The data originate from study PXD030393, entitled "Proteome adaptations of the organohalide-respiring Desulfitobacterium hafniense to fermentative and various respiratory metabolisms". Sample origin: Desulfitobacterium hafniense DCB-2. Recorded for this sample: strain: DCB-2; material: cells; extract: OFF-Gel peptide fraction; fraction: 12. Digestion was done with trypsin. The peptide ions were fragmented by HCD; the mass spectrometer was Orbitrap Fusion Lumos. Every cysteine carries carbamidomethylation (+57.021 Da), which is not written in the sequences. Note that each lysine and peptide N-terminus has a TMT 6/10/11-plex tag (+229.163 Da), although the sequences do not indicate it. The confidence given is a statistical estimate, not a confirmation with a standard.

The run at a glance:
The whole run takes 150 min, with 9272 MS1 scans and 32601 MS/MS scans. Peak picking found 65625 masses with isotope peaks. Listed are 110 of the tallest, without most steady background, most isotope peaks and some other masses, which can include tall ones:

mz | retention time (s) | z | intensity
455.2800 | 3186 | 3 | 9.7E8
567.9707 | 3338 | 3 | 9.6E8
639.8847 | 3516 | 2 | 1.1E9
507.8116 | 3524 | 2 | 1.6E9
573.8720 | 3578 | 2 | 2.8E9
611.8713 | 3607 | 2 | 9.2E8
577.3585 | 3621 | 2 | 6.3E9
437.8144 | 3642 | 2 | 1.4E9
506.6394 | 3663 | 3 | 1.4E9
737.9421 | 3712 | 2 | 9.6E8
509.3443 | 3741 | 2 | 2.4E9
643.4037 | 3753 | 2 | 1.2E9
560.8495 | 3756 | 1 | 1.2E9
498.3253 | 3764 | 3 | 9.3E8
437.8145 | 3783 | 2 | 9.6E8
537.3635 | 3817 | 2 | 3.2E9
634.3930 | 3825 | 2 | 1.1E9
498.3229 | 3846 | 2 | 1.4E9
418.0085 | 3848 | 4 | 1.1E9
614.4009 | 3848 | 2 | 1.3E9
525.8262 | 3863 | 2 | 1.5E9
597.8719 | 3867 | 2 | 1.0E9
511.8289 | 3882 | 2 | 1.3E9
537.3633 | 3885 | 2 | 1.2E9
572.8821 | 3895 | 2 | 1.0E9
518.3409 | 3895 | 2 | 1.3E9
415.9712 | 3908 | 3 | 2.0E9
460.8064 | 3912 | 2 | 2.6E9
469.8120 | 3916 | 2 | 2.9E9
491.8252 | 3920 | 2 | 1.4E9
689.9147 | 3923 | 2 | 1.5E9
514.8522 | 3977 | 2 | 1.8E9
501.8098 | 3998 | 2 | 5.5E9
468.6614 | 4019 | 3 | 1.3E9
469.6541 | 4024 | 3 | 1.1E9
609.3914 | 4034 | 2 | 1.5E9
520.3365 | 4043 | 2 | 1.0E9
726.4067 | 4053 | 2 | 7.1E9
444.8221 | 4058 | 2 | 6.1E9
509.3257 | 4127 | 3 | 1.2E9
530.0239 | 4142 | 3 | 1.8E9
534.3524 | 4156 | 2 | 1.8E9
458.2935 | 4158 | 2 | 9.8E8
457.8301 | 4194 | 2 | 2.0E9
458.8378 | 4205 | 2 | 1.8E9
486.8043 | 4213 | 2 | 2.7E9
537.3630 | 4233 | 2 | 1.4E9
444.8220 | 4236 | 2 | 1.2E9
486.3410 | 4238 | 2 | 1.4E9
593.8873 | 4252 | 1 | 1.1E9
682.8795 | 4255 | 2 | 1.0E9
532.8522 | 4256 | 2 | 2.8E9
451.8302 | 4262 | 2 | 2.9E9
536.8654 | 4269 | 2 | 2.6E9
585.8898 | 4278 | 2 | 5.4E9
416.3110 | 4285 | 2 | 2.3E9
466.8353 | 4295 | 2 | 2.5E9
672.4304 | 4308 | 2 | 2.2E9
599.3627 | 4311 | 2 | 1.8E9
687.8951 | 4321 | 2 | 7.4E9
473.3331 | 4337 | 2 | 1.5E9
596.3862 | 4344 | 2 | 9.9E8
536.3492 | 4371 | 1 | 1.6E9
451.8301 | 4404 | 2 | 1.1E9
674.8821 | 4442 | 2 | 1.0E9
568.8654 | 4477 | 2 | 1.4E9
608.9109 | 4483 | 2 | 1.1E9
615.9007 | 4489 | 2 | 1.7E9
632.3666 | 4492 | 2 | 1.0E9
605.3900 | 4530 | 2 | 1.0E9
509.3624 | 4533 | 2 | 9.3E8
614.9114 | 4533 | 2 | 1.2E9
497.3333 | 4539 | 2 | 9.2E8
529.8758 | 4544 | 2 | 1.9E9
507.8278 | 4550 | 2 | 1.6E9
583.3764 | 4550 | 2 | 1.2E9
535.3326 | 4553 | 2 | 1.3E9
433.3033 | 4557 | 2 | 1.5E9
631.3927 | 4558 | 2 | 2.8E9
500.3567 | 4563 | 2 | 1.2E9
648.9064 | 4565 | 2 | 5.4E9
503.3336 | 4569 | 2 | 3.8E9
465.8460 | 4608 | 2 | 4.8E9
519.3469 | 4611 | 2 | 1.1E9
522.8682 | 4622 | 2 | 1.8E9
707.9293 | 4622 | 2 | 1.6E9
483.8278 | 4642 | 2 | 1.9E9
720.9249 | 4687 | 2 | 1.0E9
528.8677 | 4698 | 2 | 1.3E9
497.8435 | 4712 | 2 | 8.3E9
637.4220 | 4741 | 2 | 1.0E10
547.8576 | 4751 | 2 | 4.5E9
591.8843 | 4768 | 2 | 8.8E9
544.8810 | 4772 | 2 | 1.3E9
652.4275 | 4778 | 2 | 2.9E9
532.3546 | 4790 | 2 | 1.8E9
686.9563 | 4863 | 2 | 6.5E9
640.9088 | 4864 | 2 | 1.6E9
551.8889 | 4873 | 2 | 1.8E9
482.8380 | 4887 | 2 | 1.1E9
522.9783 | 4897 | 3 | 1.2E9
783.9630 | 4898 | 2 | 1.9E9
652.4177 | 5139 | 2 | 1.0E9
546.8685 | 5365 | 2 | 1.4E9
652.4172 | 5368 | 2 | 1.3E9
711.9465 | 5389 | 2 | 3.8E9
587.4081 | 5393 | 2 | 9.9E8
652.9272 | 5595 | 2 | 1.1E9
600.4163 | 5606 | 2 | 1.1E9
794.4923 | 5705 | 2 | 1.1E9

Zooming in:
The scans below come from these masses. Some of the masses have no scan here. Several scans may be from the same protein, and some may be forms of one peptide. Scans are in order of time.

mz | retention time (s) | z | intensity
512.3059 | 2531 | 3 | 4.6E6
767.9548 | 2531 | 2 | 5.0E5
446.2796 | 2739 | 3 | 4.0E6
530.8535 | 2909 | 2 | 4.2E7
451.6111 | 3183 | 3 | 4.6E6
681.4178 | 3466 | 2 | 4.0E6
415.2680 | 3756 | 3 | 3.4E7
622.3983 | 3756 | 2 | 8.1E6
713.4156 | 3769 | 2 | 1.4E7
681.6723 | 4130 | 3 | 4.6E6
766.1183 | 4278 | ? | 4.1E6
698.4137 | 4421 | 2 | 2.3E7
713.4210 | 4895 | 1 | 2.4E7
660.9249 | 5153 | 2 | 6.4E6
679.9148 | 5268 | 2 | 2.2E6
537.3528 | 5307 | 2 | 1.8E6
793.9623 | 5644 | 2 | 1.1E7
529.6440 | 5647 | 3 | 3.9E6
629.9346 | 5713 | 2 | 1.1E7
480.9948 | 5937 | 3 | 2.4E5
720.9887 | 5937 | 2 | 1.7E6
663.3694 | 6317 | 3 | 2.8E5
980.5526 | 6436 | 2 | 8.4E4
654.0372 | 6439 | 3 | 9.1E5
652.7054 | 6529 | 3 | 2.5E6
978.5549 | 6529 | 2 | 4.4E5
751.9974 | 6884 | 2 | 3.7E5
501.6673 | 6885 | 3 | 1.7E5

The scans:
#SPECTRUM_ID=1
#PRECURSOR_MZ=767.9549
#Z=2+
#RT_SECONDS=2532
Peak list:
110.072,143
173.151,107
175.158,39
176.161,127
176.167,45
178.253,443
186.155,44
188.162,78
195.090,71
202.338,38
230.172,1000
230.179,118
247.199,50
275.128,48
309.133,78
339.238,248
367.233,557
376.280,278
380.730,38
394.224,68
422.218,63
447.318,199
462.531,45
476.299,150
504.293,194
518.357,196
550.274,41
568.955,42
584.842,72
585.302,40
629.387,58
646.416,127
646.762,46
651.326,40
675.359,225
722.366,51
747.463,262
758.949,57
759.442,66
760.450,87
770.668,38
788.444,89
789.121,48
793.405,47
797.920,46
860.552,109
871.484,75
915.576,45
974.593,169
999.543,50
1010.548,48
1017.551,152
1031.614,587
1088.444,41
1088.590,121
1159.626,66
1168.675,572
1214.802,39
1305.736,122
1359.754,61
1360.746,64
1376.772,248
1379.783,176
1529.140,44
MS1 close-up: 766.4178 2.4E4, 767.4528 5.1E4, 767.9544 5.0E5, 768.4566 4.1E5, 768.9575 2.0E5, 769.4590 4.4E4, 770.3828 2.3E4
Peak labels: {"whole tag": 230.172, "y(8)": 1031.614, "y(9)": 1168.675, "b(1)": 367.233, "y(1)": 376.280, "y(5)": 747.463, "a(1)": 339.238, "b(4)": 675.359, "y(2)": 447.318, "y(3)": 518.357, "b(2)": 504.293, "y(7)": 974.593, "b(7)": 1017.551, "a(2)": 476.299, "immonium H": 110.072, "y(4)": 646.416, "b(8)": 1088.590, "y(6)": 860.552, "b(5)": 788.444, "a(5)": 760.450, "int. HGN": 309.133, "b(6)-H2O": 871.484, "y(9)²⁺": 584.842, "int. HG": 195.090, "precursor-NH3²⁺": 759.442, "b(9)": 1159.626, "int. HGNI": 422.218, "y(4)-NH3": 629.387, "precursor-H2O²⁺": 758.949, "b(7)-H2O": 999.543}
Peptide matches:
* HHGNITQAAK, probability 99%

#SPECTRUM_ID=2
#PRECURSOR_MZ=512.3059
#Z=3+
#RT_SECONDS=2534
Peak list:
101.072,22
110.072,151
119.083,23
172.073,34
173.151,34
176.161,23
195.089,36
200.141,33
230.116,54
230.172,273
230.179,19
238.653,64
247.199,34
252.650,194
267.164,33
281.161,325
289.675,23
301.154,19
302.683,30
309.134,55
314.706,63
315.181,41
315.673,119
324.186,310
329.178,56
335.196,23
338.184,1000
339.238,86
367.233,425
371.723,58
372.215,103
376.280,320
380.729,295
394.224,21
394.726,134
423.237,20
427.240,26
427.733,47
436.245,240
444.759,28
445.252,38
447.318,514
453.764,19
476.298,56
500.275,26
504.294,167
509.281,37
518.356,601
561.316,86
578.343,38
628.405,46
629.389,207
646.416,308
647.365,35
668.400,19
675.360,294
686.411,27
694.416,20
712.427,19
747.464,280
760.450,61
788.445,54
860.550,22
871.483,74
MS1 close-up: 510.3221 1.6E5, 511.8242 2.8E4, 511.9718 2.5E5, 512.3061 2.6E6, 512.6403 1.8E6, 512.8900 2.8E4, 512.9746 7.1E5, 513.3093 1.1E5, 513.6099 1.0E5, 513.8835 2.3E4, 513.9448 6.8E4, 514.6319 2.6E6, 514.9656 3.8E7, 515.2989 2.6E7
The same neutral mass as scan 1, in a different charge state and at about the same time. The peaks in common include scan 1's b(4), b(5), y(1), y(2), y(3), y(4), y(5) and y(6).
Peak labels: {"b(4)²⁺": 338.184, "y(3)": 518.356, "y(2)": 447.318, "b(1)": 367.233, "b(3)²⁺": 281.161, "y(1)": 376.280, "y(4)": 646.416, "b(4)": 675.360, "y(5)": 747.464, "whole tag": 230.172, "b(6)-H2O²⁺": 436.245, "y(4)-NH3": 629.389, "b(2)²⁺": 252.650, "b(2)": 504.294, "immonium H": 110.072, "b(5)²⁺": 394.726, "a(1)": 339.238, "b(3)": 561.316, "b(6)-H2O": 871.483, "a(5)": 760.450, "b(4)-H2O²⁺": 329.178, "a(2)": 476.298, "int. HGN": 309.134, "b(5)": 788.445, "int. TQ": 230.116, "y(4)-H2O": 628.405, "b(6)²⁺": 445.252, "b(7)²⁺": 509.281, "int. HG": 195.089, "a(4)": 647.365, "int. GN": 172.073, "b(7)-H2O²⁺": 500.275, "y(6)": 860.550, "immonium Q": 101.072, "int. TQA": 301.154}
Peptide matches:
* HHGNITQAAK, probability 99%

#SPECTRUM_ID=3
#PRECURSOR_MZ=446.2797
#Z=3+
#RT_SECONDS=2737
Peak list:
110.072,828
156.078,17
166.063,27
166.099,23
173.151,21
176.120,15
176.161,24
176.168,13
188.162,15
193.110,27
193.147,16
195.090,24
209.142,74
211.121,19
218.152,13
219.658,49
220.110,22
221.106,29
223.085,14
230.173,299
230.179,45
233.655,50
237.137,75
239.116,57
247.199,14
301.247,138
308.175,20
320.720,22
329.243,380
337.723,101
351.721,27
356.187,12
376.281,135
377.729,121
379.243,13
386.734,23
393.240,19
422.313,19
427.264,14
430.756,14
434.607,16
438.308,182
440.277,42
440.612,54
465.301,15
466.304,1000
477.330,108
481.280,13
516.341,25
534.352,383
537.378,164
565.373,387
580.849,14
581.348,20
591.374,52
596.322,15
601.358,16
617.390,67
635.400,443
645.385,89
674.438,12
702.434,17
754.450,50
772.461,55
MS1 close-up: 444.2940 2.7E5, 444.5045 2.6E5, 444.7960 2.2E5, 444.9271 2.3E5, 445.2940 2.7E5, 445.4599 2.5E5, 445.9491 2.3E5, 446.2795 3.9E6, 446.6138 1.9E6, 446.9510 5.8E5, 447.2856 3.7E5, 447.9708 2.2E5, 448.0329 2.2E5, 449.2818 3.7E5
Peak labels: {"b(2)": 466.304, "immonium H": 110.072, "y(4)": 635.400, "b(3)": 565.373, "y(3)": 534.352, "b(1)": 329.243, "whole tag": 230.173, "a(2)": 438.308, "a(3)": 537.378, "a(1)": 301.247, "y(1)": 376.281, "y(5)-H2O²⁺": 377.729, "y(2)": 477.330, "int. HV": 237.137, "int. HV-CO": 209.142, "y(4)-H2O": 617.390, "int. HT": 239.116, "y(5)": 772.461, "precursor-H2O³⁺ iso1": 440.612, "y(5)-H2O": 754.450, "b(2)²⁺": 233.655, "precursor-H2O³⁺": 440.277, "int. HT-H2O": 221.106, "b(4)²⁺": 351.721, "y(3)-H2O": 516.341, "y(5)²⁺": 386.734, "b(5)-H2O²⁺": 393.240, "int. HT-CO": 211.121, "b(4)": 702.434, "y(6)-H2O²⁺": 427.264, "b(6)²⁺": 430.756, "b(7)²⁺": 481.280, "a(4)": 674.438}
Peptide matches:
* VHVHTGTK, probability 99%

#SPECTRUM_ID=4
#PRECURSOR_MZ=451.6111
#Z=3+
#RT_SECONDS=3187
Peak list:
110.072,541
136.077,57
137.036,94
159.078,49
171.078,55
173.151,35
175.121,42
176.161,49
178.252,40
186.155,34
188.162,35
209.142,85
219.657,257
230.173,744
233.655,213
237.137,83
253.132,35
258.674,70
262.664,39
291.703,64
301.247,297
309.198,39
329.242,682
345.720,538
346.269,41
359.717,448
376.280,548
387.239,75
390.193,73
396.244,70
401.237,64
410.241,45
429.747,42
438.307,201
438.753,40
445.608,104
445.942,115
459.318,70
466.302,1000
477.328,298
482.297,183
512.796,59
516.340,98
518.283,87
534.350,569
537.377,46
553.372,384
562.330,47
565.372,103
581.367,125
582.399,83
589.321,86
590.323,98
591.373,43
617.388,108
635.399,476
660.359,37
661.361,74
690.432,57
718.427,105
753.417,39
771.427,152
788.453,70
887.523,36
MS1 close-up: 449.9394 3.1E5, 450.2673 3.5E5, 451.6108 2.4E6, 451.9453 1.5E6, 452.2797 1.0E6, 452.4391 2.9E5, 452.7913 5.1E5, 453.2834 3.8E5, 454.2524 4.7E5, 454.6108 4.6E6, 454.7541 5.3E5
Compared with scan 3, the neutral mass is about 15.99 Da heavier. Shared peaks include that scan's b(1), b(2), b(2)²⁺, b(3), y(1), y(2), y(3) and y(4). Moved by the same mass, divided by the ion's charge: that scan's b(4) to 718.427, b(4)²⁺ to 359.717, b(6)²⁺ to 438.753, y(5) to 788.453.
Peak labels: {"b(2)": 466.302, "whole tag": 230.173, "b(1)": 329.242, "y(3)": 534.350, "y(1)": 376.280, "immonium H": 110.072, "y(4)": 635.399, "b(4)²⁺": 359.717, "y(2)": 477.328, "a(1)": 301.247, "b(2)²⁺": 233.655, "a(2)": 438.307, "y(5)-NH3": 771.427, "precursor-H2O³⁺ iso1": 445.942, "y(4)-H2O": 617.388, "b(4)": 718.427, "precursor-H2O³⁺": 445.608, "b(3)": 565.372, "y(3)-H2O": 516.340, "int. HV-CO": 209.142, "int. HV": 237.137, "int. HVH[Oxidation]": 390.193, "y(3)-H2O²⁺": 258.674, "y(2)-H2O": 459.318, "y(5)": 788.453, "b(5)-H2O²⁺": 401.237, "y(7)²⁺": 512.796, "a(4)": 690.432, "int. TG": 159.078, "a(3)": 537.377, "b(5)²⁺": 410.241, "b(6)-H2O²⁺": 429.747, "b(6)²⁺": 438.753, "y(4)-H2O²⁺": 309.198, "y(6)": 887.523, "int. VH[Oxidation]": 253.132}
Peptide matches:
* VHVH[Oxidation]TGTK, probability 90%

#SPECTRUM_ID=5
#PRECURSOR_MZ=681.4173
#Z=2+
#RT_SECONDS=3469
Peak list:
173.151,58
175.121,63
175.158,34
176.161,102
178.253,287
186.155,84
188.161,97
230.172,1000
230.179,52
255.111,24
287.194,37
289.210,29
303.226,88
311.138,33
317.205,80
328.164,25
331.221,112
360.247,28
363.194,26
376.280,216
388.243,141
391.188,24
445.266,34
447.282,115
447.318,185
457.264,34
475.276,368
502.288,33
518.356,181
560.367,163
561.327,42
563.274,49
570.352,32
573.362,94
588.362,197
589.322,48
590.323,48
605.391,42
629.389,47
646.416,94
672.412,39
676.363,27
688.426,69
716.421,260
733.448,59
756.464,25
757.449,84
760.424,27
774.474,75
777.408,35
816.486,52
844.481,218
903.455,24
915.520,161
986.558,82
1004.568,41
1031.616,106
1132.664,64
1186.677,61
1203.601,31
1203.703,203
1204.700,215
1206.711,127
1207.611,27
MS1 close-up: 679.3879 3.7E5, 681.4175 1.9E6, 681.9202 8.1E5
Peak labels: {"whole tag": 230.172, "b(3)": 475.276, "b(5)": 716.421, "b(6)": 844.481, "y(1)": 376.280, "b(4)": 588.362, "y(2)": 447.318, "y(3)": 518.356, "a(4)": 560.367, "b(7)": 915.520, "b(2)": 388.243, "a(3)": 447.282, "b(1)": 331.221, "y(8)": 1031.616, "y(4)": 646.416, "a(1)": 303.226, "y(5)-NH3": 757.449, "b(8)": 986.558, "y(5)": 774.474, "a(5)": 688.426, "a(6)": 816.486, "y(4)-NH3": 629.389, "precursor-H2O²⁺": 672.412, "b(3)-H2O": 457.264, "b(4)-H2O": 570.352, "a(2)": 360.247, "int. QQA": 328.164}
Peptide matches:
* TGSIQQAAK, probability 99%

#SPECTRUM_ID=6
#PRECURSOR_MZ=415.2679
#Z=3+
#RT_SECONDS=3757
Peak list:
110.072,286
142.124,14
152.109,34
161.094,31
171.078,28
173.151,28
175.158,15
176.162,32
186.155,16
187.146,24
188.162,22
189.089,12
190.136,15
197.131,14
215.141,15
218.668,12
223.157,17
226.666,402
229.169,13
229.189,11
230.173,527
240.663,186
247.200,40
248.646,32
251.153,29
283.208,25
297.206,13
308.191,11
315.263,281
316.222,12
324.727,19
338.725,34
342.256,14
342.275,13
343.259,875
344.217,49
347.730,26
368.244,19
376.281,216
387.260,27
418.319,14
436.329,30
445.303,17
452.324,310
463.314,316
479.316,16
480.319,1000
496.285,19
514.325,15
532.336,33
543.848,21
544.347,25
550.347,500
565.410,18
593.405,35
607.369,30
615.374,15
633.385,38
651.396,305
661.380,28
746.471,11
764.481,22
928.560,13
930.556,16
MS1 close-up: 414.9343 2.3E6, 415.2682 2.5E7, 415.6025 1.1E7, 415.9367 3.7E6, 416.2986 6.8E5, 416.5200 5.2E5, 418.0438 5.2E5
Peak labels: {"b(2)": 480.319, "b(1)": 343.259, "whole tag": 230.173, "y(3)": 550.347, "y(2)": 463.314, "a(2)": 452.324, "y(4)": 651.396, "immonium H": 110.072, "a(1)": 315.263, "y(1)": 376.281, "b(2)²⁺": 240.663, "y(4)-H2O": 633.385, "b(3)": 593.405, "b(4)-H2O²⁺": 338.725, "y(3)-H2O": 532.336, "int. TS-CO": 161.094, "int. HL": 251.153, "int. TS-H2O": 171.078, "b(4)²⁺": 347.730, "int. LT-CO": 187.146, "y(5)": 764.481, "a(3)": 565.410, "y(2)-H2O": 445.303, "y(2)-H2O²⁺": 223.157, "int. LT": 215.141, "int. LT-H2O": 197.131, "b(3)²⁺": 297.206, "int. TS": 189.089, "y(5)-H2O": 746.471}
Peptide matches:
* LHLTSSK, probability 99%

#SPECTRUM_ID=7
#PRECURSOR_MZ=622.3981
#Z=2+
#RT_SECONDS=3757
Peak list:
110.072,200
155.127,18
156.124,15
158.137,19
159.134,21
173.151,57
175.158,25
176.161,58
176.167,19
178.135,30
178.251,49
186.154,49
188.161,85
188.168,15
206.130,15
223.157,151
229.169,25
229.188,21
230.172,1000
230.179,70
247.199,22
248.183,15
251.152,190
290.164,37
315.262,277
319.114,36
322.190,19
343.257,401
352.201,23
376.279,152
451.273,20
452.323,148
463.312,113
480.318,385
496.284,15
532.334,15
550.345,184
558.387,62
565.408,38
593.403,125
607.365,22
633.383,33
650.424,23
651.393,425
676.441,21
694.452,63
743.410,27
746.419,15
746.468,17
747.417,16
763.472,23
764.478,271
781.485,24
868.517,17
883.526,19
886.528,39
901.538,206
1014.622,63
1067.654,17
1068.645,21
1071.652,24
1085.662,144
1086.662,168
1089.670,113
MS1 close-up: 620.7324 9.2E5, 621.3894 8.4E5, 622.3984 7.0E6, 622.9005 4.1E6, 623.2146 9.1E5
Same neutral mass as scan 6, in a different charge state and at about the same time. The peaks in common include that scan's b(1), b(2), b(3), y(1), y(2), y(3), y(4) and y(5).
Peak labels: {"whole tag": 230.172, "y(4)": 651.393, "b(1)": 343.257, "b(2)": 480.318, "a(1)": 315.262, "y(5)": 764.478, "y(6)": 901.538, "immonium H": 110.072, "int. HL": 251.152, "y(3)": 550.345, "y(1)": 376.279, "int. HL-CO": 223.157, "a(2)": 452.323, "b(3)": 593.403, "y(2)": 463.312, "b(4)": 694.452, "a(3)": 565.408, "y(4)-H2O": 633.383, "b(5)": 781.485, "int. HLT": 352.201, "b(5)-H2O": 763.472, "b(4)-H2O": 676.441, "y(6)²⁺": 451.273, "y(6)-H2O": 883.526, "y(5)-H2O": 746.468, "b(6)": 868.517, "y(3)-H2O": 532.334}
Peptide matches:
* LHLTSSK, probability 99%

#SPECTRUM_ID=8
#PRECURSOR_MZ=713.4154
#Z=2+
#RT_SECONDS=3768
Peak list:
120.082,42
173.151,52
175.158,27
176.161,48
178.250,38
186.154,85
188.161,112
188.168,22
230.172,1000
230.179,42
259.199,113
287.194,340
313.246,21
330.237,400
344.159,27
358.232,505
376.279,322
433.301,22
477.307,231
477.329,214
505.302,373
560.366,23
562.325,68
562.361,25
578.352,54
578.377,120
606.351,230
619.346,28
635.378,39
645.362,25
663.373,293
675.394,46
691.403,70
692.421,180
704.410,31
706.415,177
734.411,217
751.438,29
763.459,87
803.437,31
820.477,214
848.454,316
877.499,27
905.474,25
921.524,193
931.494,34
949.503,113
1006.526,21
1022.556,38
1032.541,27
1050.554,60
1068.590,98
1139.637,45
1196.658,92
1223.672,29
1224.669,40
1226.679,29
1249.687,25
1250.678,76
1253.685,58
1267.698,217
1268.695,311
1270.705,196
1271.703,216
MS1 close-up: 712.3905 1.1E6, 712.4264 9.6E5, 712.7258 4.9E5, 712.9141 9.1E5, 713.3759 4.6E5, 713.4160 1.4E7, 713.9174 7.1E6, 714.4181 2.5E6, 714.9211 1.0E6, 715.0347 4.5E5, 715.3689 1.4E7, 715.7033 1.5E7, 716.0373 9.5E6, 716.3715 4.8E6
Peak labels: {"whole tag": 230.172, "b(2)": 358.232, "a(2)": 330.237, "b(3)": 505.302, "b(1)": 287.194, "y(1)": 376.279, "b(7)": 848.454, "b(5)": 663.373, "a(3)": 477.307, "b(4)": 606.351, "b(6)": 734.411, "y(2)": 477.329, "y(6)": 820.477, "y(7)": 921.524, "y(4)": 692.421, "a(6)": 706.415, "y(3)": 578.377, "a(1)": 259.199, "b(8)": 949.503, "y(8)": 1068.590, "y(5)": 763.459, "b(9)": 1050.554, "a(4)": 578.352, "y(4)-NH3": 675.394, "y(9)": 1139.637, "immonium F": 120.082, "a(5)": 635.378, "a(9)": 1022.556, "b(8)-H2O": 931.494, "precursor-H2O²⁺": 704.410, "int. TGAN": 344.159, "b(9)-H2O": 1032.541, "b(5)-H2O": 645.362, "y(3)-H2O": 560.366}
Peptide matches:
* GAFTGANTTK, probability 99%

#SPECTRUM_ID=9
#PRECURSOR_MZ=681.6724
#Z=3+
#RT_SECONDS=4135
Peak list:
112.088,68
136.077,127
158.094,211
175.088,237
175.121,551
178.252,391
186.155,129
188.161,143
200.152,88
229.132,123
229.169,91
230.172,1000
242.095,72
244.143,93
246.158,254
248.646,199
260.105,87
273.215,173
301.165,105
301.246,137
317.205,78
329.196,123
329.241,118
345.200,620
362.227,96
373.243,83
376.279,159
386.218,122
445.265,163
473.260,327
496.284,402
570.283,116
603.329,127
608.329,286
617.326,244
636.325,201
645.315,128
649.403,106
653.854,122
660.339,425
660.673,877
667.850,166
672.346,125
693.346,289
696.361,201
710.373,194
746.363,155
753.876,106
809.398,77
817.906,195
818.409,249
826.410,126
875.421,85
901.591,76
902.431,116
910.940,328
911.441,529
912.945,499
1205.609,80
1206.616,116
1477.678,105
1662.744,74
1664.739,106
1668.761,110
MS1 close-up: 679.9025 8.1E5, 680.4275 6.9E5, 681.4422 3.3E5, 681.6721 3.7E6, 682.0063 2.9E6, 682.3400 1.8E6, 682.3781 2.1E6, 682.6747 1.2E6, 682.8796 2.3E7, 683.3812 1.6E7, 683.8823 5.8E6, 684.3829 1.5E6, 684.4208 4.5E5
Peak labels: no assignments
Peptide matches: unassigned

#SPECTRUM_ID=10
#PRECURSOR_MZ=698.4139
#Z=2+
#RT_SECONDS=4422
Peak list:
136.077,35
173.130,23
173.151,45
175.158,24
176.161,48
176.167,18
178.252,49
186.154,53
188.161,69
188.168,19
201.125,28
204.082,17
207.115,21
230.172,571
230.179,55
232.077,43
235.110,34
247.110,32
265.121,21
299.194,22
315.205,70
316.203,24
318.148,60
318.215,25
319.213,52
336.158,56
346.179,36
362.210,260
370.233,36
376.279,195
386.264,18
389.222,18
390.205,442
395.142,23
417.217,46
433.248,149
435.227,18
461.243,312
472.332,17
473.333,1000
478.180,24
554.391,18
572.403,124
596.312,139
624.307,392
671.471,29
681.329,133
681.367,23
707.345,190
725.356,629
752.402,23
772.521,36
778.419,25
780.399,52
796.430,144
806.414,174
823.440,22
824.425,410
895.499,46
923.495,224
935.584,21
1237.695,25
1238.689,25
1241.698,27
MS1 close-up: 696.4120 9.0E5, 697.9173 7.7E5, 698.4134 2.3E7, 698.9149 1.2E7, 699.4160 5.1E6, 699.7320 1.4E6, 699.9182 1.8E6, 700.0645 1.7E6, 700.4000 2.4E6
Peak labels: {"y(2)": 473.333, "b(4)": 725.356, "whole tag": 230.172, "b(1)": 390.205, "b(5)": 824.425, "b(3)": 624.307, "b(2)": 461.243, "a(1)": 362.210, "b(6)": 923.495, "y(1)": 376.279, "b(4)-H2O": 707.345, "b(5)-H2O": 806.414, "a(2)": 433.248, "a(5)": 796.430, "a(3)": 596.312, "y(3)": 572.403, "int. AYT-H2O": 318.148, "int. AYT": 336.158, "a(6)": 895.499, "y(5)": 772.521, "immonium Y": 136.077, "int. AY": 235.110, "int. YT-H2O": 247.110, "y(4)": 671.471, "int. TV": 201.125, "int. TV-CO": 173.130, "y(6)": 935.584, "int. AY-CO": 207.115, "int. YT": 265.121, "y(3)-H2O": 554.391, "int. AYTV": 435.227}
Peptide matches:
* CAYTVVPK, probability 99%

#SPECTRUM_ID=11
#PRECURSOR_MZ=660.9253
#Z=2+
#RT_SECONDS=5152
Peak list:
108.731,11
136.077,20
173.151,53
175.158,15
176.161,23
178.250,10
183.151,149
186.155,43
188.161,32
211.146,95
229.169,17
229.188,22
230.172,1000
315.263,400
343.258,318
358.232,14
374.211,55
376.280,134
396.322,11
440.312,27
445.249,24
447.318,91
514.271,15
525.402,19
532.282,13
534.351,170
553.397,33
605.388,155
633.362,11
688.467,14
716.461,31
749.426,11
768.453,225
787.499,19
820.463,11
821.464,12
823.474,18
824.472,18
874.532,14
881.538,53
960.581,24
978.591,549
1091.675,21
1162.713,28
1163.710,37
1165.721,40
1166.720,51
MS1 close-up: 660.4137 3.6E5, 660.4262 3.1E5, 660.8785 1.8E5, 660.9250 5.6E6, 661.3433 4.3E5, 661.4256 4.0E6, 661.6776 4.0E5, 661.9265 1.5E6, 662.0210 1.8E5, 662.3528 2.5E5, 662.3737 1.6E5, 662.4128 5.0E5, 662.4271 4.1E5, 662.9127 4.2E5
Peak labels: {"whole tag": 230.172, "y(7)": 978.591, "a(1)": 315.263, "b(1)": 343.258, "y(5)": 768.453, "y(3)": 534.351, "y(4)": 605.388, "int. PI-CO": 183.151, "y(1)": 376.280, "int. PI": 211.146, "y(2)": 447.318, "int. PIY": 374.211, "y(6)": 881.538, "b(3)": 553.397, "b(4)": 716.461, "b(2)": 440.312, "y(7)-H2O": 960.581, "int. PIYA": 445.249, "immonium Y": 136.077, "b(5)": 787.499, "a(3)": 525.402, "b(6)": 874.532, "a(4)": 688.467, "int. PIYAS": 532.282}
Peptide matches:
* IPIYASAK, probability 99%

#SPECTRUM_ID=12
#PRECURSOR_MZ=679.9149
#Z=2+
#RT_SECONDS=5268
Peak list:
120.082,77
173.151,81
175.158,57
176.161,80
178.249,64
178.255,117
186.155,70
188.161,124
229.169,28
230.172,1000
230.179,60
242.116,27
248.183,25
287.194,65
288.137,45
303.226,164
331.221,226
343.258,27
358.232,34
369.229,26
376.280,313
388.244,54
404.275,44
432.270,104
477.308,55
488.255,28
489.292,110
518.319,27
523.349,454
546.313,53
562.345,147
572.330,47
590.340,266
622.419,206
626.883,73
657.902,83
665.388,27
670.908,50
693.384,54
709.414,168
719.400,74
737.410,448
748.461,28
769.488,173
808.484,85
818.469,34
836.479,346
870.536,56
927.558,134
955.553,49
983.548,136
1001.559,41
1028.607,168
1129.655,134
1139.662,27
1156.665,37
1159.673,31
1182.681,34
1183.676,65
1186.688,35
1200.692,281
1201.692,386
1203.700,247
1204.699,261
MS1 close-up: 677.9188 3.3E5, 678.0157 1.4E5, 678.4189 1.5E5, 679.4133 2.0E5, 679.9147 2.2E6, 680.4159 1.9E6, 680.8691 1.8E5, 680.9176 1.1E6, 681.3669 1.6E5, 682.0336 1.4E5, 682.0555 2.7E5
Peak labels: {"whole tag": 230.172, "y(2)": 523.349, "b(5)": 737.410, "b(6)": 836.479, "y(1)": 376.280, "b(4)": 590.340, "b(1)": 331.221, "y(3)": 622.419, "y(4)": 769.488, "a(5)": 709.414, "y(7)": 1028.607, "a(1)": 303.226, "a(4)": 562.345, "b(7)": 983.548, "y(6)": 927.558, "b(3)": 489.292, "b(2)": 432.270, "a(6)": 808.484, "immonium F": 120.082, "b(5)-H2O": 719.400, "y(5)": 870.536, "precursor-H2O²⁺": 670.908, "a(7)": 955.553, "b(4)-H2O": 572.330, "a(2)": 404.275, "b(6)-H2O": 818.469}
Peptide matches:
* TTGTFVFK, probability 99%

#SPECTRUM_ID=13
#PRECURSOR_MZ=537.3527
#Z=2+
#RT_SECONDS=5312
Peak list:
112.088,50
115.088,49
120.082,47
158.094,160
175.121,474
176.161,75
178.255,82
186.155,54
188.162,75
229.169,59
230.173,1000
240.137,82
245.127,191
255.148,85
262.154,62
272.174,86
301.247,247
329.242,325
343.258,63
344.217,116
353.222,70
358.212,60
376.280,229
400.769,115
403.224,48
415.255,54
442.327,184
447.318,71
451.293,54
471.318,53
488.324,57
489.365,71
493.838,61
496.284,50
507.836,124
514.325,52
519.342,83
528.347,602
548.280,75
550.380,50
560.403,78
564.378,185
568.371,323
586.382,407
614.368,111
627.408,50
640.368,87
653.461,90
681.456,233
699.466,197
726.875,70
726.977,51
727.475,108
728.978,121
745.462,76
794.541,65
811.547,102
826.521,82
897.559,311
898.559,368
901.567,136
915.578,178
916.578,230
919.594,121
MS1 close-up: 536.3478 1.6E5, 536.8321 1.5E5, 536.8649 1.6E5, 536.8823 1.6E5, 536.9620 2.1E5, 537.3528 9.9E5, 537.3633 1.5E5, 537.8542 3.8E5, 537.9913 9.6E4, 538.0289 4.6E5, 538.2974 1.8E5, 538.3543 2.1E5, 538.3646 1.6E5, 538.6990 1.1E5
Peak labels: {"whole tag": 230.173, "precursor-H2O²⁺": 528.347, "y(1)": 175.121, "b(4)": 586.382, "b(1)": 329.242, "b(4)-H2O": 568.371, "a(1)": 301.247, "b(5)-H2O": 681.456, "b(5)": 699.466, "y(2)-NH3": 245.127, "y(1)-NH3": 158.094, "y(7)": 745.462, "b(6)-H2O": 794.541, "y(2)": 262.154, "y(3)-NH3": 358.212, "y(4)": 488.324, "immonium R-NH3": 112.088}
Peptide matches:
* VGTVIISR, probability 75%

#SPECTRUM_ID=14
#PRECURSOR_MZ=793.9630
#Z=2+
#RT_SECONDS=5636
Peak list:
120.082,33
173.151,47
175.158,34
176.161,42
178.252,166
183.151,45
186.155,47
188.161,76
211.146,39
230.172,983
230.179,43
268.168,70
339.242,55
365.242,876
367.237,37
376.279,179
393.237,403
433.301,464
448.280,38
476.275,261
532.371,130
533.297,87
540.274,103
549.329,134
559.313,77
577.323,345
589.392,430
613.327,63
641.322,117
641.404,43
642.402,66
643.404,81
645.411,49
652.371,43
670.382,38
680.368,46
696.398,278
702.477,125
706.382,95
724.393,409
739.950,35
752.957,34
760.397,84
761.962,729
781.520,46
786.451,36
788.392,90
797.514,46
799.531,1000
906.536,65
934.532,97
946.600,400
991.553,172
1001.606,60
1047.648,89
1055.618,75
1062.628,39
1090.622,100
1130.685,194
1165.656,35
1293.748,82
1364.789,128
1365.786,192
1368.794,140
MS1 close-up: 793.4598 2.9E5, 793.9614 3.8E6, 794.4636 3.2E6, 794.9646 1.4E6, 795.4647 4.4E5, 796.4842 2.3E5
Peak labels: {"y(6)": 799.531, "whole tag": 230.172, "a(1)": 365.242, "precursor-CH4SO²⁺": 761.962, "y(2)": 433.301, "y(4)": 589.392, "b(4)-CH4SO": 724.393, "b(1)": 393.237, "y(7)": 946.600, "b(3)-CH4SO": 577.323, "b(2)-CH4SO": 476.275, "y(9)-CH4SO": 1130.685, "y(1)": 376.279, "b(7)-CH4SO": 991.553, "y(3)": 532.371, "y(5)": 702.477, "b(3)": 641.322, "b(2)": 540.274, "b(8)-CH4SO": 1090.622, "b(6)-CH4SO": 934.532, "b(4)": 788.392, "y(8)": 1047.648, "a(4)": 760.397, "int. PLG": 268.168, "a(3)": 613.327, "int. PL-CO": 183.151, "int. PL": 211.146, "int. PLGV": 367.237, "immonium F": 120.082}
Peptide matches:
* YM[Oxidation]TFPLGVGK, probability 99%

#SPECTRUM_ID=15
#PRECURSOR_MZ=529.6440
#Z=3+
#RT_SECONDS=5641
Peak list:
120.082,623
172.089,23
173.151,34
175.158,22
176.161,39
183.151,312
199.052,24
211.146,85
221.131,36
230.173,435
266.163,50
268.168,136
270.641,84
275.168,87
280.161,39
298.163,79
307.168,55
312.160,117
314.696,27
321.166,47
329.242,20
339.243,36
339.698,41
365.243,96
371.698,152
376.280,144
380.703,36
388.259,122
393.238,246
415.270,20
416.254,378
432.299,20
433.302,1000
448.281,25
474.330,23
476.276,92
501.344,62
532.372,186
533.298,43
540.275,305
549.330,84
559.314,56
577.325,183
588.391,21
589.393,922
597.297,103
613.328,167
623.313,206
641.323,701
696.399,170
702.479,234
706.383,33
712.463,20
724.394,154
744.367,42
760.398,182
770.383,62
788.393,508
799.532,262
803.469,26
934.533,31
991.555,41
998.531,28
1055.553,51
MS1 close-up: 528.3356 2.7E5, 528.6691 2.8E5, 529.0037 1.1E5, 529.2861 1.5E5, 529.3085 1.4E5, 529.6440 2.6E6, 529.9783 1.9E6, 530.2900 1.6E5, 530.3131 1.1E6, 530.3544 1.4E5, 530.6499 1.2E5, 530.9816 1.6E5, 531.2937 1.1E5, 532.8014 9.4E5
The same neutral mass as scan 14, in a different charge state and at about the same time. Recurring here: that scan's b(3), b(4), y(1), y(2), y(3), y(4), y(5) and y(6).
Peak labels: {"y(2)": 433.302, "y(4)": 589.393, "b(3)": 641.323, "immonium F": 120.082, "b(4)": 788.393, "whole tag": 230.173, "int. PL-CO": 183.151, "b(2)": 540.275, "y(6)": 799.532, "b(1)": 393.238, "y(5)": 702.479, "b(3)-H2O": 623.313, "y(3)": 532.372, "b(3)-CH4SO": 577.325, "a(4)": 760.398, "a(3)": 613.328, "b(4)-CH4SO": 724.394, "y(1)": 376.280, "int. PLG": 268.168, "a(1)": 365.243, "b(2)-CH4SO": 476.276, "int. PL": 211.146, "b(4)-H2O": 770.383, "b(7)": 1055.553, "b(7)-CH4SO": 991.555, "b(6)-CH4SO": 934.533, "b(6)": 998.531}
Peptide matches:
* YM[Oxidation]TFPLGVGK, probability 99%

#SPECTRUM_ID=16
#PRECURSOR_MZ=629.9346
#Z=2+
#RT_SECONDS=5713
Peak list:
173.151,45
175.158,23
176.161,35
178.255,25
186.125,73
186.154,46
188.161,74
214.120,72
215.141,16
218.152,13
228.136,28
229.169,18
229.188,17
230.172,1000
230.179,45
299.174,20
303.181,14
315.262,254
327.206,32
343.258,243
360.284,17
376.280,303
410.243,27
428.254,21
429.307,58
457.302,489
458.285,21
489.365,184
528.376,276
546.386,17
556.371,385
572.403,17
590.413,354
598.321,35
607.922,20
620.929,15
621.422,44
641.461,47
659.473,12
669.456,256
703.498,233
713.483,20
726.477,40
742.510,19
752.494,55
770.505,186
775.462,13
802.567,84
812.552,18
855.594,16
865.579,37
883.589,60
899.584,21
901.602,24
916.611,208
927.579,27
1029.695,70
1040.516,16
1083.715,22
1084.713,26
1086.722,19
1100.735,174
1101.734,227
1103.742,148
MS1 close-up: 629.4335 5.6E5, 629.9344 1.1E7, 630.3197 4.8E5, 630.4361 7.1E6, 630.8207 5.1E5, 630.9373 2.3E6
Peak labels: {"whole tag": 230.172, "b(2)": 457.302, "b(3)": 556.371, "y(3)": 590.413, "y(1)": 376.280, "a(3)": 528.376, "b(4)": 669.456, "a(1)": 315.262, "b(1)": 343.258, "y(4)": 703.498, "y(6)": 916.611, "b(5)": 770.505, "y(2)": 489.365, "y(5)": 802.567, "int. NV-CO": 186.125, "int. NV": 214.120, "b(6)": 883.589, "a(2)": 429.307, "b(5)-H2O": 752.494, "a(4)": 641.461, "precursor-NH3²⁺": 621.422, "b(6)-H2O": 865.579, "int. NVI": 327.206, "int. NVIT": 428.254, "y(6)-NH3": 899.584, "a(5)": 742.510, "y(3)-H2O": 572.403, "a(6)": 855.594, "int. IT": 215.141, "precursor-H2O²⁺": 620.929}
Peptide matches:
* INVITLK, probability 99%

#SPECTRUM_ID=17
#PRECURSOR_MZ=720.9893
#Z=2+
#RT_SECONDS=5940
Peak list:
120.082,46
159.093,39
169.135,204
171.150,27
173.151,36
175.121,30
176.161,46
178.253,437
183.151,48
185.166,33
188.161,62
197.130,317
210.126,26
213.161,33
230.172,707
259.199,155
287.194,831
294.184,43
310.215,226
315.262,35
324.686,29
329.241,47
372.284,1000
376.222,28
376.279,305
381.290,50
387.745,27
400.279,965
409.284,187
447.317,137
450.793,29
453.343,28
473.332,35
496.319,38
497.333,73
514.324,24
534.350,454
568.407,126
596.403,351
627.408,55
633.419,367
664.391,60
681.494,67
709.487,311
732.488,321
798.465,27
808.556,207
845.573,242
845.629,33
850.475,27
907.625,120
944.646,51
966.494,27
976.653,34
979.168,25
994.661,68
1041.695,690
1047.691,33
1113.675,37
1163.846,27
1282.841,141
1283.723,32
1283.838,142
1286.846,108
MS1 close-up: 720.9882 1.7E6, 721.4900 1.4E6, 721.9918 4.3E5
Peak labels: {"a(2)": 372.284, "b(2)": 400.279, "b(1)": 287.194, "whole tag": 230.172, "y(8)": 1041.695, "y(3)": 534.350, "y(4)": 633.419, "b(4)": 596.403, "y(5)": 732.488, "int. PV": 197.130, "b(5)": 709.487, "y(1)": 376.279, "y(6)": 845.573, "int. IPV": 310.215, "b(6)": 808.556, "int. PV-CO": 169.135, "int. PVIV": 409.284, "a(1)": 259.199, "y(2)": 447.317, "a(4)": 568.407, "b(7)": 907.625, "b(3)": 497.333, "b(8)": 994.661, "a(5)": 681.494, "y(7)": 944.646, "b(8)-H2O": 976.653, "int. VI-CO": 185.166, "b(9)-H2O": 1047.691, "int. VI": 213.161}
Peptide matches:
* GIPVIVVSAK, probability 99%

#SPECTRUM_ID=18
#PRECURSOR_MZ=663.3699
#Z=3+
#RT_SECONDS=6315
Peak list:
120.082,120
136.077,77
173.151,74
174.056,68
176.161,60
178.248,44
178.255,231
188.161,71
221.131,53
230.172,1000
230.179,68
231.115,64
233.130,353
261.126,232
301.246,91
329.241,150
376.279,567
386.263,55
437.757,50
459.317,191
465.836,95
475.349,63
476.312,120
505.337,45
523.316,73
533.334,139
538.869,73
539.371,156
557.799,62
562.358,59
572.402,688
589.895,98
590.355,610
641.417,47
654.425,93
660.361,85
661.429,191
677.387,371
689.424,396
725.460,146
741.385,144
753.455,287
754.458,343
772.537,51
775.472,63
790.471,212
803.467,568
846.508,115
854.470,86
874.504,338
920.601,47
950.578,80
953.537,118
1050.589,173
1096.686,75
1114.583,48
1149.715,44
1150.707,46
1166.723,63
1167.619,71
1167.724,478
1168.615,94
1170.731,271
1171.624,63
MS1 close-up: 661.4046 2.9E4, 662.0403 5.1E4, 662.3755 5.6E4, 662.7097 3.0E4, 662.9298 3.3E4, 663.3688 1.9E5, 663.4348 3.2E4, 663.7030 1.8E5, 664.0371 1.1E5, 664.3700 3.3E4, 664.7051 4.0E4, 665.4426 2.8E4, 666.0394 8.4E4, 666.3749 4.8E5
Peak labels: {"whole tag": 230.172, "b(4)": 590.355, "b(6)": 803.467, "y(1)": 376.279, "b(5)": 689.424, "y(3)-CH4SO": 677.387, "b(7)": 874.504, "y(4)-CH4SO": 790.471, "y(2)-CH4SO": 459.317, "a(5)": 661.429, "y(6)-CH4SO": 1050.589, "b(1)": 329.241, "y(3)": 741.385, "b(3)": 533.334, "immonium F": 120.082, "b(2)": 476.312, "y(5)-CH4SO": 953.537, "a(7)": 846.508, "a(1)": 301.246, "y(4)": 854.470, "immonium Y": 136.077, "y(2)": 523.316, "a(6)": 775.472, "y(6)²⁺": 557.799, "a(4)": 562.358, "y(6)": 1114.583, "a(3)": 505.337}
Peptide matches:
* VFGGVNAPYIW[Dioxidation]M[Oxidation]K, probability 90%

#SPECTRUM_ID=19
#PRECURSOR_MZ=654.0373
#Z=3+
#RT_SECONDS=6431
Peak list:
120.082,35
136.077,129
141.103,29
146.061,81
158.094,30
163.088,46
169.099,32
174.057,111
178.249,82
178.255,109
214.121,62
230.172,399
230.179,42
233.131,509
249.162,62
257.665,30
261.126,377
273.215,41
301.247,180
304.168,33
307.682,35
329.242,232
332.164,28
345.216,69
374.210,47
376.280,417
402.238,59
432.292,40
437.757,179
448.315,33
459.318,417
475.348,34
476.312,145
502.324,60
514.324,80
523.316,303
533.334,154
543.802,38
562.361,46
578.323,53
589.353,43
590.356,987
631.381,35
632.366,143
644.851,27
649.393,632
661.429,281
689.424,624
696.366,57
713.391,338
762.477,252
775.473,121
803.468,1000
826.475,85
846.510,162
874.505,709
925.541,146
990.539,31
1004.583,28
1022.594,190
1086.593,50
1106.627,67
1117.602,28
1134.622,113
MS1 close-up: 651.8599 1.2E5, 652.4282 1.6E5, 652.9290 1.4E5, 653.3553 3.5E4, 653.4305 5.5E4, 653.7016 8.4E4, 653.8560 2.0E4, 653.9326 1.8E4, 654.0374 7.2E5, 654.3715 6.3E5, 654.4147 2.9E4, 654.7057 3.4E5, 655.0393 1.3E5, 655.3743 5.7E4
Against scan 18, this peptide measures about 28.00 Da lighter. The peaks in common include that scan's b(2), b(3), b(4), b(5), b(6), b(7), y(1) and y(2). Moved by the same mass, divided by the ion's charge: scan 18's y(3) to 713.391, y(4) to 826.475, y(6) to 1086.593, y(6)²⁺ to 543.802.
Peak labels: {"b(6)": 803.468, "b(4)": 590.356, "b(7)": 874.505, "y(3)-CH4SO": 649.393, "b(5)": 689.424, "int. PY-CO": 233.131, "y(1)": 376.280, "y(2)-CH4SO": 459.318, "whole tag": 230.172, "int. PY": 261.126, "y(3)": 713.391, "y(2)": 523.316, "a(5)": 661.429, "y(4)-CH4SO": 762.477, "b(1)": 329.242, "y(6)-CH4SO": 1022.594, "a(1)": 301.247, "a(7)": 846.510, "b(3)": 533.334, "y(5)-CH4SO": 925.541, "b(2)": 476.312, "immonium Y": 136.077, "a(6)": 775.473, "b(9)": 1134.622, "y(4)": 826.475, "a(9)": 1106.627, "int. VN": 214.121, "y(3)-NH3": 696.366, "y(6)": 1086.593, "int. PYI": 374.210, "a(4)": 562.361, "y(6)²⁺": 543.802, "immonium F": 120.082, "int. IW[Trp->Kynurenin]": 304.168, "a(2)": 448.315, "int. AP": 169.099, "int. AP-CO": 141.103, "b(9)-NH3": 1117.602, "int. APY": 332.164}
Peptide matches:
* VFGGVNAPYIW[Trp->Kynurenin]M[Oxidation]K, probability 90%

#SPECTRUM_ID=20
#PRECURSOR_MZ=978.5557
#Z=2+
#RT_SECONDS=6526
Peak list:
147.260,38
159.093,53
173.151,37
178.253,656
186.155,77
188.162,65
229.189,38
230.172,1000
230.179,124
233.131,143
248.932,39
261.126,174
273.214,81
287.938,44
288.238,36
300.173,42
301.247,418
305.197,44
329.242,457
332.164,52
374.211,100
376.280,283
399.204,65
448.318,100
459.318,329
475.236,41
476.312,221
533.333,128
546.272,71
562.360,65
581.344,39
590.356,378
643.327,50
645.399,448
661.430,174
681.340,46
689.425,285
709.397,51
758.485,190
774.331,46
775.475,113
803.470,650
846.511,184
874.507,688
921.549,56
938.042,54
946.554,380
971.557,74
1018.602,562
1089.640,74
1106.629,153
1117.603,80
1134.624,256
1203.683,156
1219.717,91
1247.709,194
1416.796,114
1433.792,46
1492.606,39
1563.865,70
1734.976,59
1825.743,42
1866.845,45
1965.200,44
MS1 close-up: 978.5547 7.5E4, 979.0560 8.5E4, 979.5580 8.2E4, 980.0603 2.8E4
Against scan 19, the neutral mass is about 3.99 Da lighter. Recurring here: that scan's b(2), b(3), b(4), b(5), b(6), b(7), b(9) and y(1). Shifted by that mass: scan 19's y(3) to 709.397.
Peak labels: {"whole tag": 230.172, "b(7)": 874.507, "b(6)": 803.470, "y(6)-CH4SO": 1018.602, "b(1)": 329.242, "y(3)-CH4SO": 645.399, "a(1)": 301.247, "precursor-CH4SO²⁺": 946.554, "b(4)": 590.356, "y(2)-CH4SO": 459.318, "b(5)": 689.425, "y(1)": 376.280, "b(9)": 1134.624, "b(2)": 476.312, "b(10)": 1247.709, "y(4)-CH4SO": 758.485, "a(7)": 846.511, "a(5)": 661.430, "y(8)-CH4SO": 1203.683, "a(9)": 1106.629, "b(3)": 533.333, "y(11)-CH4SO": 1416.796, "a(6)": 775.475, "a(2)": 448.318, "int. PYI": 374.211, "a(10)": 1219.717, "b(9)-NH3": 1117.603, "y(7)-CH4SO": 1089.640, "b(8)": 971.557, "y(12)-CH4SO": 1563.865, "a(4)": 562.360, "y(5)-CH4SO": 921.549, "immonium W": 159.093, "int. APY": 332.164, "y(3)": 709.397, "b(11)": 1433.792}
Peptide matches:
* VFGGVNAPYIWM[Oxidation]K, probability 99%

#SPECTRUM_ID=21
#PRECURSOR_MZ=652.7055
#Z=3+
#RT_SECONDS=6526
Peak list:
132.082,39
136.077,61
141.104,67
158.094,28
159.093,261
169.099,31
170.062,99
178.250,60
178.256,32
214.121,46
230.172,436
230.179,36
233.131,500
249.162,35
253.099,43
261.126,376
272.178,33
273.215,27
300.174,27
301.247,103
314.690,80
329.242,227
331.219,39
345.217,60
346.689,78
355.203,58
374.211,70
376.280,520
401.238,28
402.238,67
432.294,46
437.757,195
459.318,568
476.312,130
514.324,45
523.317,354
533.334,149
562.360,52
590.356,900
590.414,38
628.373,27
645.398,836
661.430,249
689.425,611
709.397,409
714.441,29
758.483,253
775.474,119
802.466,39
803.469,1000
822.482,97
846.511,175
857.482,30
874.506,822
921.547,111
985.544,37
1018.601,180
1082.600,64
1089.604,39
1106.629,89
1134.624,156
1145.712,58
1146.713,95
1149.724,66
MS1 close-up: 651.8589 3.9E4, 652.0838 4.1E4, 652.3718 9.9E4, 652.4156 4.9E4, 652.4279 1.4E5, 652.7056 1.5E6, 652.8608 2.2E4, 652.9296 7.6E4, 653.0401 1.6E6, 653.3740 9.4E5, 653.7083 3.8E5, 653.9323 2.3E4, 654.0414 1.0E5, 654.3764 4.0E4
The same neutral mass as scan 20, at another charge and at about the same time. Recurring here: scan 20's b(3), b(4), b(5), b(6), b(7), b(9), y(1) and y(3).
Peak labels: {"b(6)": 803.469, "b(4)": 590.356, "y(3)-CH4SO": 645.398, "b(7)": 874.506, "b(5)": 689.425, "y(2)-CH4SO": 459.318, "y(1)": 376.280, "int. PY-CO": 233.131, "whole tag": 230.172, "y(3)": 709.397, "int. PY": 261.126, "y(2)": 523.317, "immonium W": 159.093, "y(4)-CH4SO": 758.483, "a(5)": 661.430, "b(1)": 329.242, "y(6)-CH4SO": 1018.601, "a(7)": 846.511, "b(9)": 1134.624, "b(3)": 533.334, "b(2)": 476.312, "a(6)": 775.474, "y(5)-CH4SO": 921.547, "a(1)": 301.247, "y(4)": 822.482, "a(9)": 1106.629, "y(3)-NH3²⁺": 346.689, "int. PYI": 374.211, "int. AP-CO": 141.104, "y(6)": 1082.600, "immonium Y": 136.077, "y(3)²⁺": 355.203, "a(4)": 562.360, "int. VN": 214.121, "y(5)": 985.544, "int. IW-CO": 272.178, "int. AP": 169.099, "b(7)-NH3": 857.482, "int. IW": 300.174}
Peptide matches:
* VFGGVNAPYIWM[Oxidation]K, probability 99%

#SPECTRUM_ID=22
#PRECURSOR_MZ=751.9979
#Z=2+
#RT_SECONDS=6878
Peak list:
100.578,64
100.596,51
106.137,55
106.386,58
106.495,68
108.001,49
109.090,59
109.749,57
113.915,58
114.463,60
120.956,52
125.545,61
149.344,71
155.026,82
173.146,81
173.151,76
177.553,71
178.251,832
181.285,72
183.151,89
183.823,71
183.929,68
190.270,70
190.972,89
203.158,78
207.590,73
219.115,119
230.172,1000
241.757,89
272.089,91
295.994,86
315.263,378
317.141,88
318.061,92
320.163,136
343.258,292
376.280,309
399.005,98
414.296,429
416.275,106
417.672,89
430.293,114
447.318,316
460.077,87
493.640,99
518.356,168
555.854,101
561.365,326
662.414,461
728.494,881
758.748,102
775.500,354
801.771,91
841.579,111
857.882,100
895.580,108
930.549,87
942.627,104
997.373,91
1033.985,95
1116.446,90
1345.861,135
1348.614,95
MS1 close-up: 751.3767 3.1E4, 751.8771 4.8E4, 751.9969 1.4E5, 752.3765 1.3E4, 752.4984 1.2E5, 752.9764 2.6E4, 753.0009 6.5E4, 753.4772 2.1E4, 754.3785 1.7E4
Peak labels: {"whole tag": 230.172, "y(5)": 728.494, "b(4)": 662.414, "b(2)": 414.296, "a(1)": 315.263, "b(5)": 775.500, "b(3)": 561.365, "y(2)": 447.318, "y(1)": 376.280, "b(1)": 343.258, "y(3)": 518.356, "int. AFT": 320.163, "int. AF": 219.115, "y(2)-NH3": 430.293, "y(6)": 841.579, "y(7)": 942.627}
Peptide matches:
* IAFTLPLAAK, probability 99%

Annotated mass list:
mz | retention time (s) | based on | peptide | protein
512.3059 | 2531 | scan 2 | HHGNITQAAK | Stage 0 sporulation protein A homolog (B8FZI3)
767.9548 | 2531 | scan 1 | HHGNITQAAK | Stage 0 sporulation protein A homolog (B8FZI3)
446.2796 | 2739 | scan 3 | VHVHTGTK | Selenocysteine-specific elongation factor (B8FUK1)
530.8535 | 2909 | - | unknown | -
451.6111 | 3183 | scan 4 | VHVH[Oxidation]TGTK | Selenocysteine-specific elongation factor (B8FUK1)
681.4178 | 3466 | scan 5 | TGSIQQAAK | Selenocysteine-specific elongation factor (B8FUK1)
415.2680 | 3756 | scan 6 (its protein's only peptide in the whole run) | LHLTSSK | Cof-like hydrolase (B8FYX3) (rests on one peptide)
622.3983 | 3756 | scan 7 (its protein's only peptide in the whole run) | LHLTSSK | Cof-like hydrolase (B8FYX3) (rests on one peptide)
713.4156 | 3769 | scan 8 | GAFTGANTTK | Stage 0 sporulation protein A homolog (B8FZI3)
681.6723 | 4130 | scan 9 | unknown | -
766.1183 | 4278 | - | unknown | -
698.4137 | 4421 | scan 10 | CAYTVVPK | dapL
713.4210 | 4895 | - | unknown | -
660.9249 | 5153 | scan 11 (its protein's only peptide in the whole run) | IPIYASAK | Beta-lactamase domain protein (B8G0H4) (rests on one peptide)
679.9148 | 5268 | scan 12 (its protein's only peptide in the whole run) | TTGTFVFK | Uncharacterized protein (B8FSM3) (rests on one peptide)
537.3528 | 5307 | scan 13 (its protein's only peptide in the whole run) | VGTVIISR (uncertain) | Signal peptidase I (B8FX24), if the peptide is right (rests on one peptide)
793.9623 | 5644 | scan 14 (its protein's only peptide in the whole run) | YM[Oxidation]TFPLGVGK | Methyltransferase FkbM family (B8FTU5) (rests on one peptide)
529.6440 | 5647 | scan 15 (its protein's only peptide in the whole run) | YM[Oxidation]TFPLGVGK | Methyltransferase FkbM family (B8FTU5) (rests on one peptide)
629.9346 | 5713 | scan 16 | INVITLK | Stage 0 sporulation protein A homolog (B8FZI3)
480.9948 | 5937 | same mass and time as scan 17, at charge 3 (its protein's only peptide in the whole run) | GIPVIVVSAK | Stage 0 sporulation protein A homolog (B8FSH5) (rests on one peptide)
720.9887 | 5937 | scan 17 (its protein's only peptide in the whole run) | GIPVIVVSAK | Stage 0 sporulation protein A homolog (B8FSH5) (rests on one peptide)
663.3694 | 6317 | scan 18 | VFGGVNAPYIW[Dioxidation]M[Oxidation]K | dapL
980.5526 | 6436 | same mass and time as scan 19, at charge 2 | VFGGVNAPYIW[Trp->Kynurenin]M[Oxidation]K | dapL
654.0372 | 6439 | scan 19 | VFGGVNAPYIW[Trp->Kynurenin]M[Oxidation]K | dapL
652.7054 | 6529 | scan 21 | VFGGVNAPYIWM[Oxidation]K | dapL
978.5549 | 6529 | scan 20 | VFGGVNAPYIWM[Oxidation]K | dapL
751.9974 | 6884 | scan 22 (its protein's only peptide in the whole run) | IAFTLPLAAK | Stage 0 sporulation protein A homolog (B8FP92) (rests on one peptide)
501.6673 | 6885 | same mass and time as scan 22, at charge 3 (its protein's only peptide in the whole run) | IAFTLPLAAK | Stage 0 sporulation protein A homolog (B8FP92) (rests on one peptide)

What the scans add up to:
- Scans 1, 2, 8 and 16: 3 peptides of Stage 0 sporulation protein A homolog (Dhaf_0198, B8FZI3). These scans cover residues 220-229, 306-312 and 432-441 of its 461 residues.
- Scans 3, 4 and 5: 2 peptides of Selenocysteine-specific elongation factor (Dhaf_4266, B8FUK1). These scans cover residues 291-298 and 531-539 of its 634 residues.
- Scans 10, 18, 19, 20 and 21: 2 peptides of LL-diaminopimelate aminotransferase (dapL, Q18T09). These scans cover residues 259-266 and 340-352 of its 411 residues.